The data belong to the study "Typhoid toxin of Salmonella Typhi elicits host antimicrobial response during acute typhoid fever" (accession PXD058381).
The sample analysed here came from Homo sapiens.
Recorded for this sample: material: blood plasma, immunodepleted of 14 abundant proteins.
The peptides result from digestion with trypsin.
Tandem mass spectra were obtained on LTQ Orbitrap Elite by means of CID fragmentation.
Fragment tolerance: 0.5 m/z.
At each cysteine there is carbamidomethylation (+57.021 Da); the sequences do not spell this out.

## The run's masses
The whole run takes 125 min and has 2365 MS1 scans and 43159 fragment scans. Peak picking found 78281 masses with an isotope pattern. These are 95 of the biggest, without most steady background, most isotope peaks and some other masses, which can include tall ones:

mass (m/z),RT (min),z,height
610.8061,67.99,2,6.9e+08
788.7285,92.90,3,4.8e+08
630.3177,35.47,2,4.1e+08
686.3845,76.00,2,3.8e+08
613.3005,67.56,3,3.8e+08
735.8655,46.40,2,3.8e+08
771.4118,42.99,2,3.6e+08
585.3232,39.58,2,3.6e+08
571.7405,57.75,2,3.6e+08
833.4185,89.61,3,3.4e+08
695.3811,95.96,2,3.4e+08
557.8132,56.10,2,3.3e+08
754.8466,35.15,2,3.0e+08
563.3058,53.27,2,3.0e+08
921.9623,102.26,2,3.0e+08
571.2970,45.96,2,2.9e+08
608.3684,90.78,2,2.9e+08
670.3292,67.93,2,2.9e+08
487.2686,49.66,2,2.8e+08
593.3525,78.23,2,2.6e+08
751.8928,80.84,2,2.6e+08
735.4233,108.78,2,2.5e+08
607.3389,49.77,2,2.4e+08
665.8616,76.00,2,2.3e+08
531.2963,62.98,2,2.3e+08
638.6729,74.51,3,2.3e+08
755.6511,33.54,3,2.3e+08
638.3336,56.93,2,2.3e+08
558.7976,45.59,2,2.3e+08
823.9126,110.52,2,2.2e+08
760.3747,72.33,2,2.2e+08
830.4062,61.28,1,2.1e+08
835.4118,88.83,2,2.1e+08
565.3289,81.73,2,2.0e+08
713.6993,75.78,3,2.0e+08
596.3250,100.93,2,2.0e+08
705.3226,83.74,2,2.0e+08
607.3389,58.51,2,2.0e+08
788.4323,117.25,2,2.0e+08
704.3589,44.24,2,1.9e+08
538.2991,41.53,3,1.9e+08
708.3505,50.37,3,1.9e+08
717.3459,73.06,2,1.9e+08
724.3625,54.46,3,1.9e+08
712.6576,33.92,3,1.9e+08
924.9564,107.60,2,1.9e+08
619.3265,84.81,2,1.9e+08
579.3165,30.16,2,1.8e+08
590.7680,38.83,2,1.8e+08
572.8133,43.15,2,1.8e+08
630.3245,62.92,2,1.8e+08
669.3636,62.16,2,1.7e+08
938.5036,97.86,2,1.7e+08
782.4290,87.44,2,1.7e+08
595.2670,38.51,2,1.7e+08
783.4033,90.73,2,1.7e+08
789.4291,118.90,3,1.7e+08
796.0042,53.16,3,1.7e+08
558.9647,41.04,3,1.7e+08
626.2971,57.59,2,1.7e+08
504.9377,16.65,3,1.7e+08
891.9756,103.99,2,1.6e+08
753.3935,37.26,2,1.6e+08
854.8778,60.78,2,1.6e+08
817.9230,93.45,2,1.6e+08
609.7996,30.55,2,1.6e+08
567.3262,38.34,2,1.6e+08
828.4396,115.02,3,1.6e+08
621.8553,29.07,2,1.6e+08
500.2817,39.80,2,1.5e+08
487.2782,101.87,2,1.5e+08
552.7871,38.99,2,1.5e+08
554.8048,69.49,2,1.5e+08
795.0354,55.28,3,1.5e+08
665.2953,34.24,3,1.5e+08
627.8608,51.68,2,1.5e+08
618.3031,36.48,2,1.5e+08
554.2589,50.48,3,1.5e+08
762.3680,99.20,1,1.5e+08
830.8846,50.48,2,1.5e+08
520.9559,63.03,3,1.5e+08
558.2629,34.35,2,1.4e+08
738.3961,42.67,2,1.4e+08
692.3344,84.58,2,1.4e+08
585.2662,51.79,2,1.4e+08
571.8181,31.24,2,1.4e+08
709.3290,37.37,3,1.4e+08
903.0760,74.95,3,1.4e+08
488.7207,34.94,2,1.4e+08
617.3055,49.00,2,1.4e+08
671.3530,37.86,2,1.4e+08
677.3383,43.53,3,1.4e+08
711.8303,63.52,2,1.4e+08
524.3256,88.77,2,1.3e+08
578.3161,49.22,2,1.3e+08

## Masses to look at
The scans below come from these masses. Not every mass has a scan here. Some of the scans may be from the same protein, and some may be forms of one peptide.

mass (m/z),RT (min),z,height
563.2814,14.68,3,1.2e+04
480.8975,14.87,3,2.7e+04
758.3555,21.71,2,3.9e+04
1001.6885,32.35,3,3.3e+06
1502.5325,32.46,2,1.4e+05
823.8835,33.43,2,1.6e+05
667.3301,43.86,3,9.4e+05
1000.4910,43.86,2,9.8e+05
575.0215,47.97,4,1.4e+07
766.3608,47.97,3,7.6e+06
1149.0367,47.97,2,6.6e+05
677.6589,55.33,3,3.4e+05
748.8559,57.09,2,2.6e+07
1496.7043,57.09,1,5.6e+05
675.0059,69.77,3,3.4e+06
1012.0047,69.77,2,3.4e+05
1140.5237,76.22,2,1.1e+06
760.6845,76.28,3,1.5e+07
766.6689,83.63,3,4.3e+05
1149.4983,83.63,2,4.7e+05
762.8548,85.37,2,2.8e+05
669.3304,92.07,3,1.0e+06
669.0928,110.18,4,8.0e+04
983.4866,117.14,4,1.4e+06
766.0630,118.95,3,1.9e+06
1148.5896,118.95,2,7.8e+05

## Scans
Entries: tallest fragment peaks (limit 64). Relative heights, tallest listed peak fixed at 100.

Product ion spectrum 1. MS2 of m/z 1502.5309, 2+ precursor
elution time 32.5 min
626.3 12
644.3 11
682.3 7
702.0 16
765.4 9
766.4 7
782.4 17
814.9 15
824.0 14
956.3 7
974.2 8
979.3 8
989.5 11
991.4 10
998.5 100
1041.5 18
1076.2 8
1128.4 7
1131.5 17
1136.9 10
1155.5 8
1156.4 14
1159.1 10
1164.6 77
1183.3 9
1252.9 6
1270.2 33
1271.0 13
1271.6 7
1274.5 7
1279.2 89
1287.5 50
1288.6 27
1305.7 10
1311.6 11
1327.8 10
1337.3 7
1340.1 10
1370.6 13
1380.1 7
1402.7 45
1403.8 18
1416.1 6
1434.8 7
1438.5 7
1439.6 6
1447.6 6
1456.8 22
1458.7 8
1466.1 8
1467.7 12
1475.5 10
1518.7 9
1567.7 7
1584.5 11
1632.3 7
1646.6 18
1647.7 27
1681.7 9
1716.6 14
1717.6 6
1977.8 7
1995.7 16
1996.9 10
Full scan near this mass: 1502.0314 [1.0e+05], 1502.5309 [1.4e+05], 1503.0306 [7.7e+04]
Peak assignments:
782.4 → y6
998.5 → y8 +SE
1287.5 → y10 +CE
1402.7 → y11 +D
1646.6 → y13 +ED
824.0 → y13²⁺
1995.7 → y16 +FSD
1164.6 → y19²⁺ +CGD
1279.2 → y21²⁺ +ND
1716.6 → b15
765.4 → y6-NH3
814.9 → y13-H2O²⁺
1977.8 → y16-H2O
989.5 → y16-H2O²⁺
1584.5 → b14-NH3
1288.6 → y10+i
1403.8 → y11+i
1717.6 → b15+i
Candidates:
* CNGDNDCGDFSDEDDCESEPRPPCR at M+1 (prob. 0.90)
Protein: Complement component C9 (C9, P02748)

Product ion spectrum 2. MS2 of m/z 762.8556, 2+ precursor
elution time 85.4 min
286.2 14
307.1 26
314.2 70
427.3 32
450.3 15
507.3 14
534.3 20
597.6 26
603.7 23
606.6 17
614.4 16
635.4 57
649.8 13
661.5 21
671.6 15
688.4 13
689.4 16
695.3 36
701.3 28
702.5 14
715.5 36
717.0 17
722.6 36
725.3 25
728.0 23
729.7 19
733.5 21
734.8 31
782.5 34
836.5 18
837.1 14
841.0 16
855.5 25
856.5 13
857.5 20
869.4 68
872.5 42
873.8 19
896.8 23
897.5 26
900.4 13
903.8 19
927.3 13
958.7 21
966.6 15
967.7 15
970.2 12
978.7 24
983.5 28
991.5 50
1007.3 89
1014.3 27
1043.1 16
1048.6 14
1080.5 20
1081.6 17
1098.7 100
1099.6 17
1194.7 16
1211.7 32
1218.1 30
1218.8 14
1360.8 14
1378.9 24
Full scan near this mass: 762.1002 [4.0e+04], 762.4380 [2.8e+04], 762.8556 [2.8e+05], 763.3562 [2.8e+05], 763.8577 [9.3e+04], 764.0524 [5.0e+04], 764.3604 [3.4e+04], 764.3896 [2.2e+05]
Peak assignments:
307.1 → y2 +CK
534.3 → y5 +GGI
635.4 → y6 +T
782.5 → y7 +F
869.4 → y8 +S
983.5 → y9 +N
1098.7 → y10 +D
1211.7 → y11 +L
606.6 → y11²⁺
314.2 → b3 +[+27.9949]-GEV
427.3 → b4 +L
991.5 → b9
1048.6 → b10 +G
1080.5 → y10-H2O
725.3 → b7-H2O
872.5 → b8-H2O
286.2 → a3
1099.6 → y10+i
Candidates:
* [+27.9949]-GEVLDNSFTGGICK (prob. 0.85)
Protein: Complement component C6 (C6, P13671)

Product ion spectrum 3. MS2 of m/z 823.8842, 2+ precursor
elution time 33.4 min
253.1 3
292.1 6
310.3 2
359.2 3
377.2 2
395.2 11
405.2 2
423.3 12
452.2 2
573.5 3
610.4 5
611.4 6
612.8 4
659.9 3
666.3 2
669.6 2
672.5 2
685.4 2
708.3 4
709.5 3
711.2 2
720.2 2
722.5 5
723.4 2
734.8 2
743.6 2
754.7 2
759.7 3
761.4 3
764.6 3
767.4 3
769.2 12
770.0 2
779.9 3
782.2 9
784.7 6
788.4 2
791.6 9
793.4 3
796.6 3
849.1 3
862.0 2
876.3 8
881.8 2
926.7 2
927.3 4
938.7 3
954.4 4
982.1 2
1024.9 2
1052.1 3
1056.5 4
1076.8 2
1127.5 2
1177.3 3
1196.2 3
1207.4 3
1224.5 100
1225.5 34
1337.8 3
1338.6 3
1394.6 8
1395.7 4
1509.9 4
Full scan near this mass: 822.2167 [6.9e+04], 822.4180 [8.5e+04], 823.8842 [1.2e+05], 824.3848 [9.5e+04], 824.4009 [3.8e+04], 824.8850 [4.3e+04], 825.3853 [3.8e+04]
Peak assignments:
452.2 → y3 +YNR
666.3 → y5 +TI
767.4 → y6 +T
927.3 → y7 +C
1056.5 → y8 +E
1224.5 → y10 +PA
612.8 → y10²⁺
1337.8 → y11 +I
669.6 → y11²⁺
1394.6 → y12 +G
1509.9 → y13 +D
253.1 → b2 +HD
310.3 → b3 +G
423.3 → b4 +I
720.2 → b7 +PAE
292.1 → b3-H2O
405.2 → b4-H2O
395.2 → a4
1225.5 → y10+i
1395.7 → y12+i
Candidates:
* HDGIPAECTTIYNR (prob. 0.99)
Protein: Angiopoietin-related protein 3 (ANGPTL3, Q9Y5C1)

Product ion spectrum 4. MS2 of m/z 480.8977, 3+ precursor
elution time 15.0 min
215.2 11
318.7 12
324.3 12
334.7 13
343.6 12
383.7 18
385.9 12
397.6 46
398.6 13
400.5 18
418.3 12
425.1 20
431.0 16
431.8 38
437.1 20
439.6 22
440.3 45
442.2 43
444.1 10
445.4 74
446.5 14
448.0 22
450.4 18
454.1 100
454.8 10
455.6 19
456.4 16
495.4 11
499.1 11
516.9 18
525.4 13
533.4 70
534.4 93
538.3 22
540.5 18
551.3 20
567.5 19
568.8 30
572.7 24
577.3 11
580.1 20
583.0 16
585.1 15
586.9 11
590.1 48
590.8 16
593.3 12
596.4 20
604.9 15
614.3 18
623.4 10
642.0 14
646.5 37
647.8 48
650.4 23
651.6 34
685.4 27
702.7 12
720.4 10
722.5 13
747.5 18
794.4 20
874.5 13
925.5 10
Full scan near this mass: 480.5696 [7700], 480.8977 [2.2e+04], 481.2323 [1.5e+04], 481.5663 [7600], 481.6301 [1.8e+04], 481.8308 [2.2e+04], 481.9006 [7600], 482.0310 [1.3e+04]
Peak assignments:
534.4 → y4
215.2 → b2 +VD
454.1 → b8²⁺
577.3 → b10²⁺ +DM
445.4 → b8-H2O²⁺
324.3 → b6²⁺ or y5²⁺
397.6 → b7²⁺ or y6²⁺
794.4 → b7 or y6
Candidates:
* VDEFVGM[+15.9949]LDMLR (prob. 0.75)
Protein: Biogenesis of lysosome-related organelles complex 1 subunit 4 (BLOC1S4, Q9NUP1), if the peptide is right

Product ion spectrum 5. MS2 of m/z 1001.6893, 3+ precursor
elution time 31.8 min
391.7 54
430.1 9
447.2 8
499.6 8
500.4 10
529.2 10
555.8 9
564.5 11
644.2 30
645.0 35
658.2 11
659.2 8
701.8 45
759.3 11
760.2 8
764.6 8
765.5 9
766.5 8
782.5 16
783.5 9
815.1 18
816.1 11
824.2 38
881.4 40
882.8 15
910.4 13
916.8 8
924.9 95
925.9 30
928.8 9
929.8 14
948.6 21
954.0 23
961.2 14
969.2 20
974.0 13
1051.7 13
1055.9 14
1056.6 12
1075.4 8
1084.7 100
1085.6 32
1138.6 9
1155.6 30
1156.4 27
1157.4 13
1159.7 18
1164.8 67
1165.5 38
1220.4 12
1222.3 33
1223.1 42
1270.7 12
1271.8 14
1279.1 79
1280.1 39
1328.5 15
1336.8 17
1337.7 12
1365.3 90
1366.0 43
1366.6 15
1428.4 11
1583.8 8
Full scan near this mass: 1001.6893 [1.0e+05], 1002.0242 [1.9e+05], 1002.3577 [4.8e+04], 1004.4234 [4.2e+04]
Peak assignments:
529.2 → y4
782.5 → y6 +PR
391.7 → y6²⁺
564.5 → y9²⁺ +ESE
701.8 → y11²⁺ +DC
759.3 → y12²⁺ +D
824.2 → y13²⁺ +E
881.4 → y14²⁺ +D
924.9 → y15²⁺ +S
1055.9 → y17²⁺ +DF
1084.7 → y18²⁺ +G
1164.8 → y19²⁺ +C
1222.3 → y20²⁺ +D
1279.1 → y21²⁺ +N
1336.8 → y22²⁺ +D
1365.3 → y23²⁺ +G
910.4 → y23³⁺
948.6 → y24³⁺ +N
447.2 → b4
1159.7 → b20²⁺
764.6 → y6-H2O
1075.4 → y18-H2O²⁺
430.1 → b4-NH3
658.2 → b6-H2O
929.8 → b16-H2O²⁺
815.1 → y13-H2O²⁺ or y20³⁺
1155.6 → y19-H2O²⁺ or b10
783.5 → y6+i
Candidates:
* CNGDNDCGDFSDEDDCESEPRPPCR (prob. 0.99)
Protein: Complement component C9 (C9, P02748)

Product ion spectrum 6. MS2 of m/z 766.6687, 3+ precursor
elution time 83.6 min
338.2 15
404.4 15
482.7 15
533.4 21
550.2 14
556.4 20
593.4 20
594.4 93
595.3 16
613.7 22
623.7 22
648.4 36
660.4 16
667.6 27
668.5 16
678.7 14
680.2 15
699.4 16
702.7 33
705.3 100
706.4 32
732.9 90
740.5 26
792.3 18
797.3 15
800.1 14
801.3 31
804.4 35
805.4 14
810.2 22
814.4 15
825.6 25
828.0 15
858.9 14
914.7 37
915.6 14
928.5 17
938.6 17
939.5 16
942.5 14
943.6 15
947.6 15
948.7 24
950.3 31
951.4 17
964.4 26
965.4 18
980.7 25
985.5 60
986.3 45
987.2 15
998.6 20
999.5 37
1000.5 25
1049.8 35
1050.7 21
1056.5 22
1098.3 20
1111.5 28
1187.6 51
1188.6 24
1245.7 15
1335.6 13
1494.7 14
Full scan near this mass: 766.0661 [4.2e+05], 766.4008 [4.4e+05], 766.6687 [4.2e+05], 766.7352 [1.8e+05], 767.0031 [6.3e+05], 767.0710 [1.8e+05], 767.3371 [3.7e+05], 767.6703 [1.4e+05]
Peak assignments:
533.4 → y4
648.4 → y5 +D
705.3 → y6 +G
804.4 → y7 +V
964.4 → y8 +C
482.7 → y8²⁺
1111.5 → y9 +F
556.4 → y9²⁺
678.7 → y11²⁺ +NM
593.4 → b5
740.5 → b6 +F
942.5 → b8 +SD
1056.5 → b9 +N
1187.6 → b10 +M
594.4 → b10²⁺
1494.7 → b12 +FC
797.3 → b13²⁺ +V
998.6 → b17²⁺
706.4 → y6+i
805.4 → y7+i
965.4 → y8+i
1188.6 → b10+i
Candidates:
* [-17.0265]-QRPEVFSDNMFCVGDETQR (prob. 0.99)
Protein: Complement C1r subcomponent-like protein (C1RL, Q9NZP8)

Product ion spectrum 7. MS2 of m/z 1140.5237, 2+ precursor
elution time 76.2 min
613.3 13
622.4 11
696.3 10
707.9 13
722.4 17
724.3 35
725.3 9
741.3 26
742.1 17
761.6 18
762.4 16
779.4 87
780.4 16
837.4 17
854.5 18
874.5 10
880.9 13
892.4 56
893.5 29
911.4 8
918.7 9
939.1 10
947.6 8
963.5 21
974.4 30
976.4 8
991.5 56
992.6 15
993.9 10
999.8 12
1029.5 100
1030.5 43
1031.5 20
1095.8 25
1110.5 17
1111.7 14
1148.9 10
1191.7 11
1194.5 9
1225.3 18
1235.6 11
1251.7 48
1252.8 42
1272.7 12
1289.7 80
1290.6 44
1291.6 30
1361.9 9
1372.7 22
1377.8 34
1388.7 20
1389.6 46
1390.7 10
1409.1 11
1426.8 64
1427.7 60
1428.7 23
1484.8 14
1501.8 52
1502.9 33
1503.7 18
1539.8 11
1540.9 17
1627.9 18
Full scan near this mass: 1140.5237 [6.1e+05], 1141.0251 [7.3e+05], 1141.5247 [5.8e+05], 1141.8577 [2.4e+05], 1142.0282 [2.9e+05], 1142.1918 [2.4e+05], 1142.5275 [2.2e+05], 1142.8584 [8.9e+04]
Peak assignments:
722.4 → y6
779.4 → y7 +G
892.4 → y8 +I
1029.5 → y9 +H
1289.7 → y11 +FL
1426.8 → y12 +H
1539.8 → y13 +L
613.3 → b5
741.3 → b6 +Q
854.5 → b7 +L
991.5 → b8 +H
1251.7 → b10 +FL
1388.7 → b11 +H
1501.8 → b12 +I
724.3 → b6-NH3
837.4 → b7-NH3
974.4 → b8-NH3
1484.8 → b12-NH3
1540.9 → b13-H2O
1627.9 → b14-H2O
963.5 → a8
725.3 → b6-NH3+i
780.4 → y7+i
893.5 → y8+i
992.6 → b8+i
1030.5 → y9+i
1252.8 → b10+i
1290.6 → y11+i
1427.7 → y12+i
1502.9 → b12+i
Candidates:
* CLNN[-17.0265]QQLHFLHIGSCQDGR (prob. 0.15)
* CLN[-17.0265]NQQLHFLHIGSCQDGR (prob. 0.15)
* CLNNQ[-17.0265]QLHFLHIGSCQDGR (prob. 0.05)
These differ only in where the modification sits.
Protein: Complement component C6 (C6, P13671), if the peptide is right

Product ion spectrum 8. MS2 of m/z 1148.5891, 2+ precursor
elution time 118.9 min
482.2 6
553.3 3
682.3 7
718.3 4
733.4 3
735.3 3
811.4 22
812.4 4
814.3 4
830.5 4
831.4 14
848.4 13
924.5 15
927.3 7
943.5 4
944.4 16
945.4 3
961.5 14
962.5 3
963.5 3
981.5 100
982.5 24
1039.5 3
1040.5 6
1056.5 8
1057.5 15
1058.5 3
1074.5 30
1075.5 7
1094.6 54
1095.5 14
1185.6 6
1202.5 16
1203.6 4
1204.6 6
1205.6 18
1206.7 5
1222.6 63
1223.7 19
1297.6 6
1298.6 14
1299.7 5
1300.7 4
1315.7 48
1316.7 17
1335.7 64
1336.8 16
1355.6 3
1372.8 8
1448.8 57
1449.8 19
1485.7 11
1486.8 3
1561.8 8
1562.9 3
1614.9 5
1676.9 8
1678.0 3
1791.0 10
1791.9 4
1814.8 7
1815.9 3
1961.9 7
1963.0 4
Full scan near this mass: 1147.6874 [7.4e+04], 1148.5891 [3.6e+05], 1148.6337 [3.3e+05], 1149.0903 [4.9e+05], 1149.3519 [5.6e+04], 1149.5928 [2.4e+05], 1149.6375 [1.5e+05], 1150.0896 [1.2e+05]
Peak assignments:
482.2 → y4
553.3 → y5 +A
682.3 → y6 +E
811.4 → y7 +E
924.5 → y8 +I
981.5 → y9 +G
1094.6 → y10 +L
1222.6 → y11 +Q
1335.7 → y12 +L
1448.8 → y13 +L
1561.8 → y14 +I
1676.9 → y15 +D
1791.0 → y16 +N
735.3 → b6
848.4 → b7 +I
961.5 → b8 +L
1074.5 → b9 +L
1202.5 → b10 +Q
1315.7 → b11 +L
1372.8 → b12 +G
1485.7 → b13 +I
1614.9 → b14 +E
1814.8 → b16 +EA
1961.9 → b17 +F
1204.6 → y11-H2O
1205.6 → y11-NH3
718.3 → b6-NH3
831.4 → b7-NH3
944.4 → b8-NH3
1056.5 → b9-H2O
1057.5 → b9-NH3
1185.6 → b10-NH3
1297.6 → b11-H2O
1298.6 → b11-NH3
1355.6 → b12-NH3
812.4 → y7+i
945.4 → b8-NH3+i
962.5 → b8+i
982.5 → y9+i
1058.5 → b9-NH3+i
1075.5 → b9+i
1095.5 → y10+i
1203.6 → b10+i
1206.7 → y11-NH3+i
1223.7 → y11+i
1299.7 → b11-NH3+i
1316.7 → b11+i
1336.8 → y12+i
1449.8 → y13+i
1486.8 → b13+i
1562.9 → y14+i
1678.0 → y15+i
1791.9 → y16+i
1815.9 → b16+i
1963.0 → b17+i
Candidates:
* DYNLNDILLQLGIEEAFTSK (prob. 0.99)
Protein: Alpha-1-antichymotrypsin (SERPINA3, P01011)

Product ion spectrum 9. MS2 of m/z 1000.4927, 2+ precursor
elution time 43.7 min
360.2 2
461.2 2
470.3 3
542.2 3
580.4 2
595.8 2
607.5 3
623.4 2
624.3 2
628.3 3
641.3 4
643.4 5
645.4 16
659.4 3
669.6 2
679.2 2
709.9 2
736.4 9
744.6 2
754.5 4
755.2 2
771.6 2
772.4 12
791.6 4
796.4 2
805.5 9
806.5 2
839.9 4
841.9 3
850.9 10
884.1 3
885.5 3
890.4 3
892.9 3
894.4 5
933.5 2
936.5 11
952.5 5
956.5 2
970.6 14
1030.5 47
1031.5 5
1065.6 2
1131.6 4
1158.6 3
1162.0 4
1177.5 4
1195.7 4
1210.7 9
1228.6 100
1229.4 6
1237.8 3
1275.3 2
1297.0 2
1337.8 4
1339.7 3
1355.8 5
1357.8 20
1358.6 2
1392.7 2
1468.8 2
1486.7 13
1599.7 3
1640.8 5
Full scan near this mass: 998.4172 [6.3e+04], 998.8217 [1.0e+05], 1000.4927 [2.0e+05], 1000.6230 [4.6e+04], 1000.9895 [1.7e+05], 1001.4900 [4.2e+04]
Peak assignments:
360.2 → y3 +QGR
645.4 → y6 +PTS
805.5 → y7 +C
933.5 → y8 +Q
1030.5 → y9 +P
1131.6 → y10 +T
1228.6 → y11 +P
1357.8 → y12 +E
1486.7 → y13 +E
1599.7 → y14 +L
850.9 → y15²⁺ +T
894.4 → y16²⁺ +S
643.4 → b6
772.4 → b7 +E
970.6 → b9 +PT
1195.7 → b11 +PQ
1355.8 → b12 +C
1640.8 → b15 +PTS
628.3 → y6-NH3
1210.7 → y11-H2O
1339.7 → y12-H2O
1468.8 → y13-H2O
754.5 → b7-H2O
1337.8 → b12-H2O
806.5 → y7+i
1031.5 → y9+i
1229.4 → y11+i
1358.6 → y12+i
Candidates:
* VISTLEEPTPQCPTSQGR (prob. 0.99)
Protein: Dopamine beta-hydroxylase (DBH, P09172)

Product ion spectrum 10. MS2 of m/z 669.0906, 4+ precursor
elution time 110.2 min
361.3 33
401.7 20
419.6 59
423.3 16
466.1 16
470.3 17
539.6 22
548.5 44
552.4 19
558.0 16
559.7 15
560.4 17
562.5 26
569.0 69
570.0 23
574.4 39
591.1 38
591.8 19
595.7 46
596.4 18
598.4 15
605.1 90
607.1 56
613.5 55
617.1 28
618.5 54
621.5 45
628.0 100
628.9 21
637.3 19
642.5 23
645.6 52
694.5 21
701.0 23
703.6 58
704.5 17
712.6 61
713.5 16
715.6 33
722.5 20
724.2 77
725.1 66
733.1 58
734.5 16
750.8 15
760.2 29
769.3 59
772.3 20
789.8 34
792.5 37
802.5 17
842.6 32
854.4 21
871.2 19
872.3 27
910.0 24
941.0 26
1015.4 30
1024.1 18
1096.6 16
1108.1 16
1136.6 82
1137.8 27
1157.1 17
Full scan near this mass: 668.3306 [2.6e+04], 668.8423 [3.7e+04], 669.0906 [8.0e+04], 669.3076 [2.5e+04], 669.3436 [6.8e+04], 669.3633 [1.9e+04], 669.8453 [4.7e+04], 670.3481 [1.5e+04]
Peak assignments:
361.3 → y3 +VDK
574.4 → y5 +NV
645.6 → y6 +A
792.5 → y7 +F
789.8 → y14²⁺
621.5 → b5
722.5 → b6 +T
419.6 → b7²⁺ +D
548.5 → b9²⁺ +EE
605.1 → b10²⁺ +L
712.6 → b12²⁺ +QS
769.3 → b13²⁺ +L
842.6 → b14²⁺ +F
595.7 → b15³⁺ +T
1015.4 → b17²⁺ +N[-17.0265]F
1157.1 → b20²⁺ +ANV
617.1 → y11-H2O²⁺
760.2 → b13-H2O²⁺
694.5 → a6
854.4 → y15²⁺ or y22³⁺
Candidates:
* LKHELTDEELQSLFTN[-17.0265]FANVVDK (prob. 0.65)
* LKHELTDEELQ[-17.0265]SLFTNFANVVDK (prob. 0.05)
These differ only in where the modification sits.
Protein: Afamin (AFM, P43652), if the peptide is right

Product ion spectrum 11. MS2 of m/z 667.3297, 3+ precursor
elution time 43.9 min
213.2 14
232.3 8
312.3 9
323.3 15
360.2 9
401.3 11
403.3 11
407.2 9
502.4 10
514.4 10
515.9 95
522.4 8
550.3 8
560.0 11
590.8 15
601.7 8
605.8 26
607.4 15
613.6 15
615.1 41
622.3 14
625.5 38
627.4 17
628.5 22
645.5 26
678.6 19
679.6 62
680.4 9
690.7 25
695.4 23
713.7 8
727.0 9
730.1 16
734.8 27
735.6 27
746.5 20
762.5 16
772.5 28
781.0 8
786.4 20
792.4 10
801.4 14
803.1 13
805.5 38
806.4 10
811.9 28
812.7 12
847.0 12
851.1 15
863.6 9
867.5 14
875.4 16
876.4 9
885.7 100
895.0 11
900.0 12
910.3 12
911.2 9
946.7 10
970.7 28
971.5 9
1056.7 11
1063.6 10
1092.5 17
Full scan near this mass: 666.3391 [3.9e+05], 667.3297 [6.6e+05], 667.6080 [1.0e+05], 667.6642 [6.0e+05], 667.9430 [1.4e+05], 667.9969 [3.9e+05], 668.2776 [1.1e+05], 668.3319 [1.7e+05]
Same neutral mass as scan 9, at another charge and at about the same time. Recurring here: scan 9's b7, b9, y3, y6, y7 and y15²⁺.
Peak assignments:
232.3 → y2 +GR
360.2 → y3 +Q
645.5 → y6 +PTS
805.5 → y7 +C
515.9 → y9²⁺ +PQ
615.1 → y11²⁺ +PT
679.6 → y12²⁺ +E
851.1 → y15²⁺ +TLE
213.2 → b2 +VI
401.3 → b4 +ST
514.4 → b5 +L
772.5 → b7 +EE
970.7 → b9 +PT
678.6 → b12²⁺ +PQC
727.0 → b13²⁺ +P
627.4 → y6-H2O
625.5 → b6-H2O
806.4 → y7+i
971.5 → b9+i
Candidates:
* VISTLEEPTPQCPTSQGR (prob. 0.99)
Protein: Dopamine beta-hydroxylase (DBH, P09172)

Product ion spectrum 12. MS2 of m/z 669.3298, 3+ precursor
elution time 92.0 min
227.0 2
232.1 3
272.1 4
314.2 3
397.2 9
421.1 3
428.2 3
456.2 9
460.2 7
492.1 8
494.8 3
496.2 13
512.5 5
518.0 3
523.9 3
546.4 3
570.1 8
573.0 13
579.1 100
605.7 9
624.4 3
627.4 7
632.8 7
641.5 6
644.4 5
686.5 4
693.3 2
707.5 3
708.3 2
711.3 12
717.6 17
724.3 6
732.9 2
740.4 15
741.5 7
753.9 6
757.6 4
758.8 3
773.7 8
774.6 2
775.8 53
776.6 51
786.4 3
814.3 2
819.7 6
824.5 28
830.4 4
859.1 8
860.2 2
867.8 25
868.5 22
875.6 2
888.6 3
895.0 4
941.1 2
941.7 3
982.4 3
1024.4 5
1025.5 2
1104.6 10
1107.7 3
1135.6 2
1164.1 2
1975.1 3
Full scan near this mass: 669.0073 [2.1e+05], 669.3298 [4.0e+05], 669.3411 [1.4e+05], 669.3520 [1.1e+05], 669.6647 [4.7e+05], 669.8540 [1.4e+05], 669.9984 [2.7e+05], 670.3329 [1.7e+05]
Peak assignments:
232.1 → y2 +GR
460.2 → y4 +LD
644.4 → y6 +AL
982.4 → y9 +PLQ
492.1 → y9²⁺
570.1 → y10²⁺ +R
605.7 → y11²⁺ +A
775.8 → y14²⁺ +PDE
819.7 → y15²⁺ +S
867.8 → y16²⁺ +P
579.1 → y16³⁺
272.1 → b2 +CQ[-17.0265]
456.2 → b4 +PS
1024.4 → b9
717.6 → b13²⁺
830.4 → b15²⁺ +LL
627.4 → y6-NH3
859.1 → y16-H2O²⁺
428.2 → a4
573.0 → y5 or y16-H2O³⁺
1025.5 → b9+i
Candidates:
* CQ[-17.0265]PSPDEARPLQALLDGR (prob. 0.75)
Protein: Insulin-like growth factor-binding protein 3 (IGFBP3, P17936), if the peptide is right

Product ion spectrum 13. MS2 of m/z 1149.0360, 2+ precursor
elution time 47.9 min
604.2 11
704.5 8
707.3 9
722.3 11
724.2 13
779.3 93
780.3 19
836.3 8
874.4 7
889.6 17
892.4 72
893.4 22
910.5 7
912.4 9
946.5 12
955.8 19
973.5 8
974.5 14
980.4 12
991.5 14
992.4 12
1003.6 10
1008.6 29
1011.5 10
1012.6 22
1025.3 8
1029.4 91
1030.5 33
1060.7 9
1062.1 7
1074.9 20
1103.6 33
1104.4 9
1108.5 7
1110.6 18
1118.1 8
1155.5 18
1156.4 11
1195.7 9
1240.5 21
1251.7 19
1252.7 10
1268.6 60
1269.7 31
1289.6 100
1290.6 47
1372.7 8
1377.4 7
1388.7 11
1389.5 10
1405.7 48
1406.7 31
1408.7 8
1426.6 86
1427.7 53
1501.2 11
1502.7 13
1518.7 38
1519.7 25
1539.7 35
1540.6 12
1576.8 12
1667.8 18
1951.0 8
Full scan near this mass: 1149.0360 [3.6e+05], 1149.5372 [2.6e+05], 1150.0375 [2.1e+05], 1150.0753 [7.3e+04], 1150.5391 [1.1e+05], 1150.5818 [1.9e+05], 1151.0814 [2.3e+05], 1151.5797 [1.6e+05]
Peak assignments:
722.3 → y6
779.3 → y7 +G
892.4 → y8 +I
1029.4 → y9 +H
1289.6 → y11 +FL
1426.6 → y12 +H
1539.7 → y13 +L
1667.8 → y14 +Q
955.8 → y16²⁺ +NQ
1012.6 → y17²⁺ +N
1008.6 → b8
1155.5 → b9 +F
1268.6 → b10 +L
1405.7 → b11 +H
1518.7 → b12 +I
1951.0 → b16
1062.1 → b18²⁺ +DG
874.4 → y8-H2O
1011.5 → y9-H2O
1408.7 → y12-H2O
889.6 → y15-H2O²⁺
946.5 → y16-H2O²⁺
1003.6 → y17-H2O²⁺
991.5 → b8-NH3
1251.7 → b10-NH3
1388.7 → b11-NH3
980.4 → a8
780.3 → y7+i
893.4 → y8+i
1030.5 → y9+i
1156.4 → b9+i
1252.7 → b10-NH3+i
1269.7 → b10+i
1290.6 → y11+i
1389.5 → b11-NH3+i
1406.7 → b11+i
1427.7 → y12+i
1519.7 → b12+i
1540.6 → y13+i
Candidates:
* CLNNQQLHFLHIGSCQDGR (prob. 0.99)
Protein: Complement component C6 (C6, P13671)

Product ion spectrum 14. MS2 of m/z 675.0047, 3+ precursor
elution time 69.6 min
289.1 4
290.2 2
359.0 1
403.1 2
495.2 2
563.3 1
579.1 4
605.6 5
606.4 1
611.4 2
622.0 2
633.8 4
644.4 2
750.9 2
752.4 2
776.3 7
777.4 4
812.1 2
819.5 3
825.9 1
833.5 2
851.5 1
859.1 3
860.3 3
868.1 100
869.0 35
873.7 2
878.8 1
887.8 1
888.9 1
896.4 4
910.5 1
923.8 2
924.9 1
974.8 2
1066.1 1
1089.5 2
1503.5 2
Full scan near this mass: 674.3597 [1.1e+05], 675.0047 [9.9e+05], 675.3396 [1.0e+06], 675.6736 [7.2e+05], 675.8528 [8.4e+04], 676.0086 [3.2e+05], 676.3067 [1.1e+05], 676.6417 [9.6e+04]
Peak assignments:
644.4 → y6
605.6 → y11²⁺
776.3 → y14²⁺ +PDE
819.5 → y15²⁺ +S
868.1 → y16²⁺ +P
579.1 → y16³⁺
289.1 → b2 +CQ
896.4 → b16²⁺
859.1 → y16-H2O²⁺
Candidates:
* CQPSPDEARPLQALLDGR (prob. 0.90)
Protein: Insulin-like growth factor-binding protein 3 (IGFBP3, P17936)

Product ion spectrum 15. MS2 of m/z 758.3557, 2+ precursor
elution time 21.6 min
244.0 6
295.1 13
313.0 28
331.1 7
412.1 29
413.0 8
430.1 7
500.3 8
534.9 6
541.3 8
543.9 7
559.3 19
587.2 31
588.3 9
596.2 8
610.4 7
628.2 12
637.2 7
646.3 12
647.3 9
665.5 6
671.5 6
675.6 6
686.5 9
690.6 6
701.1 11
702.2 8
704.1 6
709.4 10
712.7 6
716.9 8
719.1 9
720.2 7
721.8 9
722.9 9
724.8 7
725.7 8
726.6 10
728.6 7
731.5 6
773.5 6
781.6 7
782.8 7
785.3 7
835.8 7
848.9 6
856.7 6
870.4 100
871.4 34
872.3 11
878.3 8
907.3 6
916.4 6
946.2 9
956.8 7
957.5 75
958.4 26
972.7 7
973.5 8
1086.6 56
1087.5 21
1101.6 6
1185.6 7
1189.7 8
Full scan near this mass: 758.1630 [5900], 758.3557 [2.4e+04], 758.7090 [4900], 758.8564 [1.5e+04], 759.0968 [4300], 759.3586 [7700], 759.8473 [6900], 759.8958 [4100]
Peak assignments:
500.3 → y4
587.2 → y5 +S
686.5 → y6 +V
773.5 → y7 +S
870.4 → y8 +P
957.5 → y9 +S
1086.6 → y10 +E
543.9 → y10²⁺
1185.6 → y11 +V
701.1 → y14²⁺ +AGS
244.0 → b3 +[+27.9949]-SAG
331.1 → b4 +S
430.1 → b5 +V
559.3 → b6 +E
646.3 → b7 +S
313.0 → b4-H2O
412.1 → b5-H2O
541.3 → b6-H2O
628.2 → b7-H2O
413.0 → b5-H2O+i
588.3 → y5+i
871.4 → y8+i
958.4 → y9+i
1087.5 → y10+i
Candidates:
* [+27.9949]-SAGSVESPSVSSTHR (prob. 0.80)
* S[+27.9949]AGSVESPSVSSTHR (prob. 0.10)
These differ only in where the modification sits.
Protein: Insulin-like growth factor-binding protein 3 (IGFBP3, P17936)

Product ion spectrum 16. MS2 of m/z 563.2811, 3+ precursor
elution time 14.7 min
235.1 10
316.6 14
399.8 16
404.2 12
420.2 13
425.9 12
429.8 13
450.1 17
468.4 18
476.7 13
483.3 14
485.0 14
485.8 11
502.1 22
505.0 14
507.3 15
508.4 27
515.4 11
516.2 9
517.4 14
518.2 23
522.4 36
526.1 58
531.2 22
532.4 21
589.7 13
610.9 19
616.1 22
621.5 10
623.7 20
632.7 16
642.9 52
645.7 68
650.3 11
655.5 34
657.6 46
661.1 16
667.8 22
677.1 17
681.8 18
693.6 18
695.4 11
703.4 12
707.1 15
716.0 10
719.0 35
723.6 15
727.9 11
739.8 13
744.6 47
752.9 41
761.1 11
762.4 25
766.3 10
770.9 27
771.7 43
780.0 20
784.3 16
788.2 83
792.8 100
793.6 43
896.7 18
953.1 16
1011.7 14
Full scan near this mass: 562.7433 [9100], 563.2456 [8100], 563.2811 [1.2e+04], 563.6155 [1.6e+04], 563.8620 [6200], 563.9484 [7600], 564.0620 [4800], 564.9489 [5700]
Peak assignments:
645.7 → y6
792.8 → y7 +F
616.1 → y11²⁺
744.6 → y13²⁺ +EK
788.2 → y14²⁺ +S
896.7 → b8
522.4 → b9²⁺ +F
642.9 → b11²⁺ +IQ
707.1 → b13²⁺ +GA
771.7 → b14²⁺ +E
793.6 → y7+i
Candidates:
* LSEKHEGS[+27.9949]FIQGAEK (prob. 0.70)
* [+27.9949]-LSEKHEGSFIQGAEK (prob. 0.10)
* LS[+27.9949]EKHEGSFIQGAEK (prob. 0.05)
These differ only in where the modification sits.
Protein: Complement component C6 (C6, P13671)

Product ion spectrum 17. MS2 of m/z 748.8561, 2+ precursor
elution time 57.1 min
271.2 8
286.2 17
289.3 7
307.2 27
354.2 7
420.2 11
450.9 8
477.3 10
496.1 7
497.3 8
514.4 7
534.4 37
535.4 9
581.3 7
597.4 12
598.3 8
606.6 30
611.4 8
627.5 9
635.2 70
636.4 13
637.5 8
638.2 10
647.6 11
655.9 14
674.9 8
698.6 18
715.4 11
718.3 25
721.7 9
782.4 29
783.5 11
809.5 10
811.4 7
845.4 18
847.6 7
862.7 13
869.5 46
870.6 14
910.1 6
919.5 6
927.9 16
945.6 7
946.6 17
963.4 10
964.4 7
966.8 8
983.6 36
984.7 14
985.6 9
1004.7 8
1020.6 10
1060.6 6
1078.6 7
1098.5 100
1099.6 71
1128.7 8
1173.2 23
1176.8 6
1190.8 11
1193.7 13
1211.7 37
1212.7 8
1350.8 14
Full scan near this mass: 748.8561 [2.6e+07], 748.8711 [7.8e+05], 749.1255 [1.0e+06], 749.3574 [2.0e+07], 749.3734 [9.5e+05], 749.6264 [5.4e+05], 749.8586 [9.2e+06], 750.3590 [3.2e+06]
Compared with scan 2, the neutral mass is about 28.00 Da lighter. Recurring here: scan 2's y5, y6, y7, y8, y9, y10, y11 and y11²⁺. Shifted by that mass: scan 2's b3 to 286.2, b9 to 963.4, b10 to 1020.6.
Peak assignments:
307.2 → y2 +CK
420.2 → y3 +I
477.3 → y4 +G
534.4 → y5 +G
635.2 → y6 +T
782.4 → y7 +F
869.5 → y8 +S
983.6 → y9 +N
1098.5 → y10 +D
1211.7 → y11 +L
606.6 → y11²⁺
655.9 → y12²⁺ +V
286.2 → b3 +GEV
514.4 → b5 +LD
715.4 → b7 +NS
963.4 → b9 +FT
1020.6 → b10 +G
1350.8 → b13 +GIC
289.3 → y2-H2O
1193.7 → y11-H2O
597.4 → y11-H2O²⁺
497.3 → b5-NH3
611.4 → b6-NH3
845.4 → b8-NH3
945.6 → b9-H2O
946.6 → b9-NH3
1060.6 → b11-NH3
535.4 → y5+i
636.4 → y6+i
783.5 → y7+i
870.6 → y8+i
964.4 → b9+i
984.7 → y9+i
1099.6 → y10+i
1212.7 → y11+i
Candidates:
* GEVLDNSFTGGICK (prob. 0.99)
Protein: Complement component C6 (C6, P13671)

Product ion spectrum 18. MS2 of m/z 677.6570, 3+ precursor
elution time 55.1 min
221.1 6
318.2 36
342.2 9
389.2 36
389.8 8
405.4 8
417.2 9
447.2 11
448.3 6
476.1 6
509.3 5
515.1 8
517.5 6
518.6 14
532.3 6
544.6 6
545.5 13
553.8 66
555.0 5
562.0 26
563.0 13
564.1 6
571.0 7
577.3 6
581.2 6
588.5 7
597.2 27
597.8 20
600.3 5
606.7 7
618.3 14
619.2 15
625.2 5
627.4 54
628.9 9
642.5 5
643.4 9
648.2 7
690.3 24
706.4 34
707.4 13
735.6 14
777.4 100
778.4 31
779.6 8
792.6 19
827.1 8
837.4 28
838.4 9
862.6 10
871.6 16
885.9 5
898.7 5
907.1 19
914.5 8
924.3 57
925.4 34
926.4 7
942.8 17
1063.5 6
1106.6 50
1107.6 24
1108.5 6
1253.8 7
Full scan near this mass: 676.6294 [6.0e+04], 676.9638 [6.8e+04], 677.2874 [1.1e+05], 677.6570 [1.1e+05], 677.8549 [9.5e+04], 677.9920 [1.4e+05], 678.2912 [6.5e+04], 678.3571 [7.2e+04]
Peak assignments: none
Candidates: unidentified

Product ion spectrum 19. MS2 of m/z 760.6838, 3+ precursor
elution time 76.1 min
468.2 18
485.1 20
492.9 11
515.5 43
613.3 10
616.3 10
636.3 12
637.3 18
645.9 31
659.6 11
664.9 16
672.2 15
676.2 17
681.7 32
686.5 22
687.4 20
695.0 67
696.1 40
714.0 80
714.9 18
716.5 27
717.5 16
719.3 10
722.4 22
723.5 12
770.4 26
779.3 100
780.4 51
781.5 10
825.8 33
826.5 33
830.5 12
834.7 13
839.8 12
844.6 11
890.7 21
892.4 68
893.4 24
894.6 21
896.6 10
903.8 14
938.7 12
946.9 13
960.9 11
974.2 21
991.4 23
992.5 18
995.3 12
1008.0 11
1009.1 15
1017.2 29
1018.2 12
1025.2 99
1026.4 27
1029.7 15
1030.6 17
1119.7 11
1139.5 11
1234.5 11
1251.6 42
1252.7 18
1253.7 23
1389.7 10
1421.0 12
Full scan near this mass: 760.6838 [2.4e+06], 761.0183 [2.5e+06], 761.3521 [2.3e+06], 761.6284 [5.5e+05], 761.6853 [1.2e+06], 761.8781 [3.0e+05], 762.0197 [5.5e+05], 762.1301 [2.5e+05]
Relative to scan 13, the neutral mass is about 17.03 Da lighter. The peaks in common include scan 13's y6, y7 and y8. Moved by the same mass, divided by the ion's charge: scan 13's b8 to 991.4, b10 to 1251.6, y16²⁺ to 946.9.
Peak assignments:
722.4 → y6
779.3 → y7 +G
892.4 → y8 +I
515.5 → y9²⁺ +H
714.0 → y12²⁺ +HFL
770.4 → y13²⁺ +L
834.7 → y14²⁺ +Q
946.9 → y16²⁺ +N[-17.0265]Q
613.3 → b5
991.4 → b8 +QLH
1251.6 → b10 +FL
695.0 → b11²⁺ +H
1025.2 → b17²⁺
468.2 → b4-NH3
723.5 → y6+i
780.4 → y7+i
893.4 → y8+i
992.5 → b8+i
1252.7 → b10+i
Candidates:
* CLNN[-17.0265]QQLHFLHIGSCQDGR (prob. 0.50)
* CLNNQQ[-17.0265]LHFLHIGSCQDGR (prob. 0.10)
* CLNNQ[-17.0265]QLHFLHIGSCQDGR (prob. 0.05)
* CLN[-17.0265]NQQLHFLHIGSCQDGR (prob. 0.05)
These differ only in where the modification sits.
Protein: Complement component C6 (C6, P13671), if the peptide is right

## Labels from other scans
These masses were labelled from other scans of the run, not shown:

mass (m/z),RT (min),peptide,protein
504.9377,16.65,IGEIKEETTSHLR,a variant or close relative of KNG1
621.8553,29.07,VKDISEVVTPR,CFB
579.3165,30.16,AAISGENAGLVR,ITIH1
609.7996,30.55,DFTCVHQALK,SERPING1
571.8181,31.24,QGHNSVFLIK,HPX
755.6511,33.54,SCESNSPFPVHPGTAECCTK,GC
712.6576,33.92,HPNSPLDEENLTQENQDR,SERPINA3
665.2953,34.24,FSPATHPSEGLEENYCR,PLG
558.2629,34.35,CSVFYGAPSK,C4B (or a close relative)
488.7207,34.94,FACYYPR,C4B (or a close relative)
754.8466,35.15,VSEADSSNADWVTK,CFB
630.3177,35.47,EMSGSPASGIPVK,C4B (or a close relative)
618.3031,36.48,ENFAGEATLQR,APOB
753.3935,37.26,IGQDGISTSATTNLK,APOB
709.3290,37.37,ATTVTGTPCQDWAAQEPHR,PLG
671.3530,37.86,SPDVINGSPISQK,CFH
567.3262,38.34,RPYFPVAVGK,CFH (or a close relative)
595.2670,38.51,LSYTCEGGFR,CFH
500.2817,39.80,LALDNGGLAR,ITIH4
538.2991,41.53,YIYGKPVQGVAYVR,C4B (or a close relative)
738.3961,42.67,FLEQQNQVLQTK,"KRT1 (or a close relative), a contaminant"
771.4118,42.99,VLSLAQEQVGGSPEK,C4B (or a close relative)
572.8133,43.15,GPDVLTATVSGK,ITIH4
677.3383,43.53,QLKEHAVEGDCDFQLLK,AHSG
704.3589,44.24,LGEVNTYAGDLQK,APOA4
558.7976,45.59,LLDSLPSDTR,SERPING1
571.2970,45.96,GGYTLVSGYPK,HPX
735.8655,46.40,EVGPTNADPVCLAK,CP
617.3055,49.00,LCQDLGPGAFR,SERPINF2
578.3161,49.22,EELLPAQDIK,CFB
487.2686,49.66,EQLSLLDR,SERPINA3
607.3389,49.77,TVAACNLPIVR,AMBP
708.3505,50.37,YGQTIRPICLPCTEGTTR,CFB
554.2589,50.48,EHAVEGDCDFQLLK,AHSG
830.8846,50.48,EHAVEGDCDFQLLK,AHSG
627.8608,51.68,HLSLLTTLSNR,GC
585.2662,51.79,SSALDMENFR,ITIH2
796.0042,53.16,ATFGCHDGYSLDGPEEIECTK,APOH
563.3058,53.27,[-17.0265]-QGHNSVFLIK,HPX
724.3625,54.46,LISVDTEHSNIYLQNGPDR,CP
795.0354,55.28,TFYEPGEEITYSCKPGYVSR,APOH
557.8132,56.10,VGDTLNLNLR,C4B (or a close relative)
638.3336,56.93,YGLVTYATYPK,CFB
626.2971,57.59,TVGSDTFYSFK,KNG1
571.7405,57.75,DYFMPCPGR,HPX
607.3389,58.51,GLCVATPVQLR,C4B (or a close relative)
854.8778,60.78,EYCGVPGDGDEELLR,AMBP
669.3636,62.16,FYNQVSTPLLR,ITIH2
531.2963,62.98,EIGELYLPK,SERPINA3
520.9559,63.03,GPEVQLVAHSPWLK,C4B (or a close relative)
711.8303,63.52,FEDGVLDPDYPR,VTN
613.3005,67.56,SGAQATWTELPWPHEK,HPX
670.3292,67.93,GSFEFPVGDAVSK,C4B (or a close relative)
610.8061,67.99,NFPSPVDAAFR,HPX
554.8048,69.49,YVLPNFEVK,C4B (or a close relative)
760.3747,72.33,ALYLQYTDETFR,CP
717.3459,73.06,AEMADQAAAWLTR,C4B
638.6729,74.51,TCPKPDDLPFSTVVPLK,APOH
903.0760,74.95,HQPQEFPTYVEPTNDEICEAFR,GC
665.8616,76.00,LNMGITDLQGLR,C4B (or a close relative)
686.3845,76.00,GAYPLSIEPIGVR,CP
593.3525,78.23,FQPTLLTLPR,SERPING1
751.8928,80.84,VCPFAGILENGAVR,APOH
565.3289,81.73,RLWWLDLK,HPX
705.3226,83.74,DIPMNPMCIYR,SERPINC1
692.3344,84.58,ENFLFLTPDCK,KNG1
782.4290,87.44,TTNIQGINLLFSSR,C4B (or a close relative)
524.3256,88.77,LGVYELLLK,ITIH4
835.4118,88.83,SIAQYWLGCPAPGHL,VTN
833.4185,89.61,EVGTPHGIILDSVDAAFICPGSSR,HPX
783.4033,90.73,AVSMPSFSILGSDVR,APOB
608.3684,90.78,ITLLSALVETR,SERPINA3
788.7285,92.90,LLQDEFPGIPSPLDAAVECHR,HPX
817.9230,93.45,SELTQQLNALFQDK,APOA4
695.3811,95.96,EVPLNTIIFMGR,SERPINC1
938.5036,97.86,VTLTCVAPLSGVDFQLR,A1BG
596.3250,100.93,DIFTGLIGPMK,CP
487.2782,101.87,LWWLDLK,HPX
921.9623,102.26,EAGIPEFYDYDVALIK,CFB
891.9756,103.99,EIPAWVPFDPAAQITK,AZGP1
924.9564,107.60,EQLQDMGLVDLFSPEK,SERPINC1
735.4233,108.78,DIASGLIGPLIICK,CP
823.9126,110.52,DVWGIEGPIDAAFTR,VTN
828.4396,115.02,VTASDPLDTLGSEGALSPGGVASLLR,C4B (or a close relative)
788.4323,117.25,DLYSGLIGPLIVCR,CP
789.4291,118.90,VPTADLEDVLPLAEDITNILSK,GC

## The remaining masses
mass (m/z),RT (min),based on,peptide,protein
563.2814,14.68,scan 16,LSEKHEGS[+27.9949]FIQGAEK (site uncertain),C6
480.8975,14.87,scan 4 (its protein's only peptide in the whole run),VDEFVGM[+15.9949]LDMLR (uncertain),"BLOC1S4, if the peptide is right (rests on one peptide)"
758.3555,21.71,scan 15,[+27.9949]-SAGSVESPSVSSTHR (site uncertain),IGFBP3
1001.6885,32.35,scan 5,CNGDNDCGDFSDEDDCESEPRPPCR,C9
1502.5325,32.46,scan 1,CNGDNDCGDFSDEDDCESEPRPPCR at M+1,C9
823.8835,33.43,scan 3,HDGIPAECTTIYNR,ANGPTL3
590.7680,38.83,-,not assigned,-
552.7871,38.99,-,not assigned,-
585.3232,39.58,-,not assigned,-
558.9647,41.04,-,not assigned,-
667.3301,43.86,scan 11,VISTLEEPTPQCPTSQGR,DBH
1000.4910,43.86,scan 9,VISTLEEPTPQCPTSQGR,DBH
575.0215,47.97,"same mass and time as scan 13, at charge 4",CLNNQQLHFLHIGSCQDGR,C6
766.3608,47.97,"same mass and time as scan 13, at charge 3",CLNNQQLHFLHIGSCQDGR,C6
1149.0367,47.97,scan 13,CLNNQQLHFLHIGSCQDGR,C6
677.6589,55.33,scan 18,not assigned,-
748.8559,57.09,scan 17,GEVLDNSFTGGICK,C6
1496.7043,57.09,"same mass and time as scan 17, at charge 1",GEVLDNSFTGGICK,C6
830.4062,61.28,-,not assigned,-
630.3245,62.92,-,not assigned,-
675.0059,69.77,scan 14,CQPSPDEARPLQALLDGR,IGFBP3
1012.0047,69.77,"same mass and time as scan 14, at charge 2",CQPSPDEARPLQALLDGR,IGFBP3
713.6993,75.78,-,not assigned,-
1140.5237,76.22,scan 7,CLNN[-17.0265]QQLHFLHIGSCQDGR (only a guess),"C6, if the peptide is right"
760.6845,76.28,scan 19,CLNN[-17.0265]QQLHFLHIGSCQDGR (uncertain),"C6, if the peptide is right"
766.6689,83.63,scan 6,[-17.0265]-QRPEVFSDNMFCVGDETQR,C1RL
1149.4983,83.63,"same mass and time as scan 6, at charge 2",[-17.0265]-QRPEVFSDNMFCVGDETQR,C1RL
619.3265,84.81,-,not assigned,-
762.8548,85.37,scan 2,[+27.9949]-GEVLDNSFTGGICK,C6
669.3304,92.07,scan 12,CQ[-17.0265]PSPDEARPLQALLDGR (uncertain),"IGFBP3, if the peptide is right"
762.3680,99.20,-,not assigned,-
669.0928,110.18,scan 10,LKHELTDEELQSLFTN[-17.0265]FANVVDK (uncertain),"AFM, if the peptide is right"
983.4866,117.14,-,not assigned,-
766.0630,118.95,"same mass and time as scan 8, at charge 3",DYNLNDILLQLGIEEAFTSK,SERPINA3
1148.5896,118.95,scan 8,DYNLNDILLQLGIEEAFTSK,SERPINA3

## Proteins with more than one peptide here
- Scans 2, 13, 16 and 17: 3 peptides of Complement component C6 (C6, P13671). These scans cover residues 206-219, 425-439 and 823-841 of its 934 residues. Scans 7 and 19 may belong here too.
- Scans 14 and 15: 2 peptides of Insulin-like growth factor-binding protein 3 (IGFBP3, P17936). These scans cover residues 94-111 and 145-159 of its 291 residues. Scan 12 may belong here too.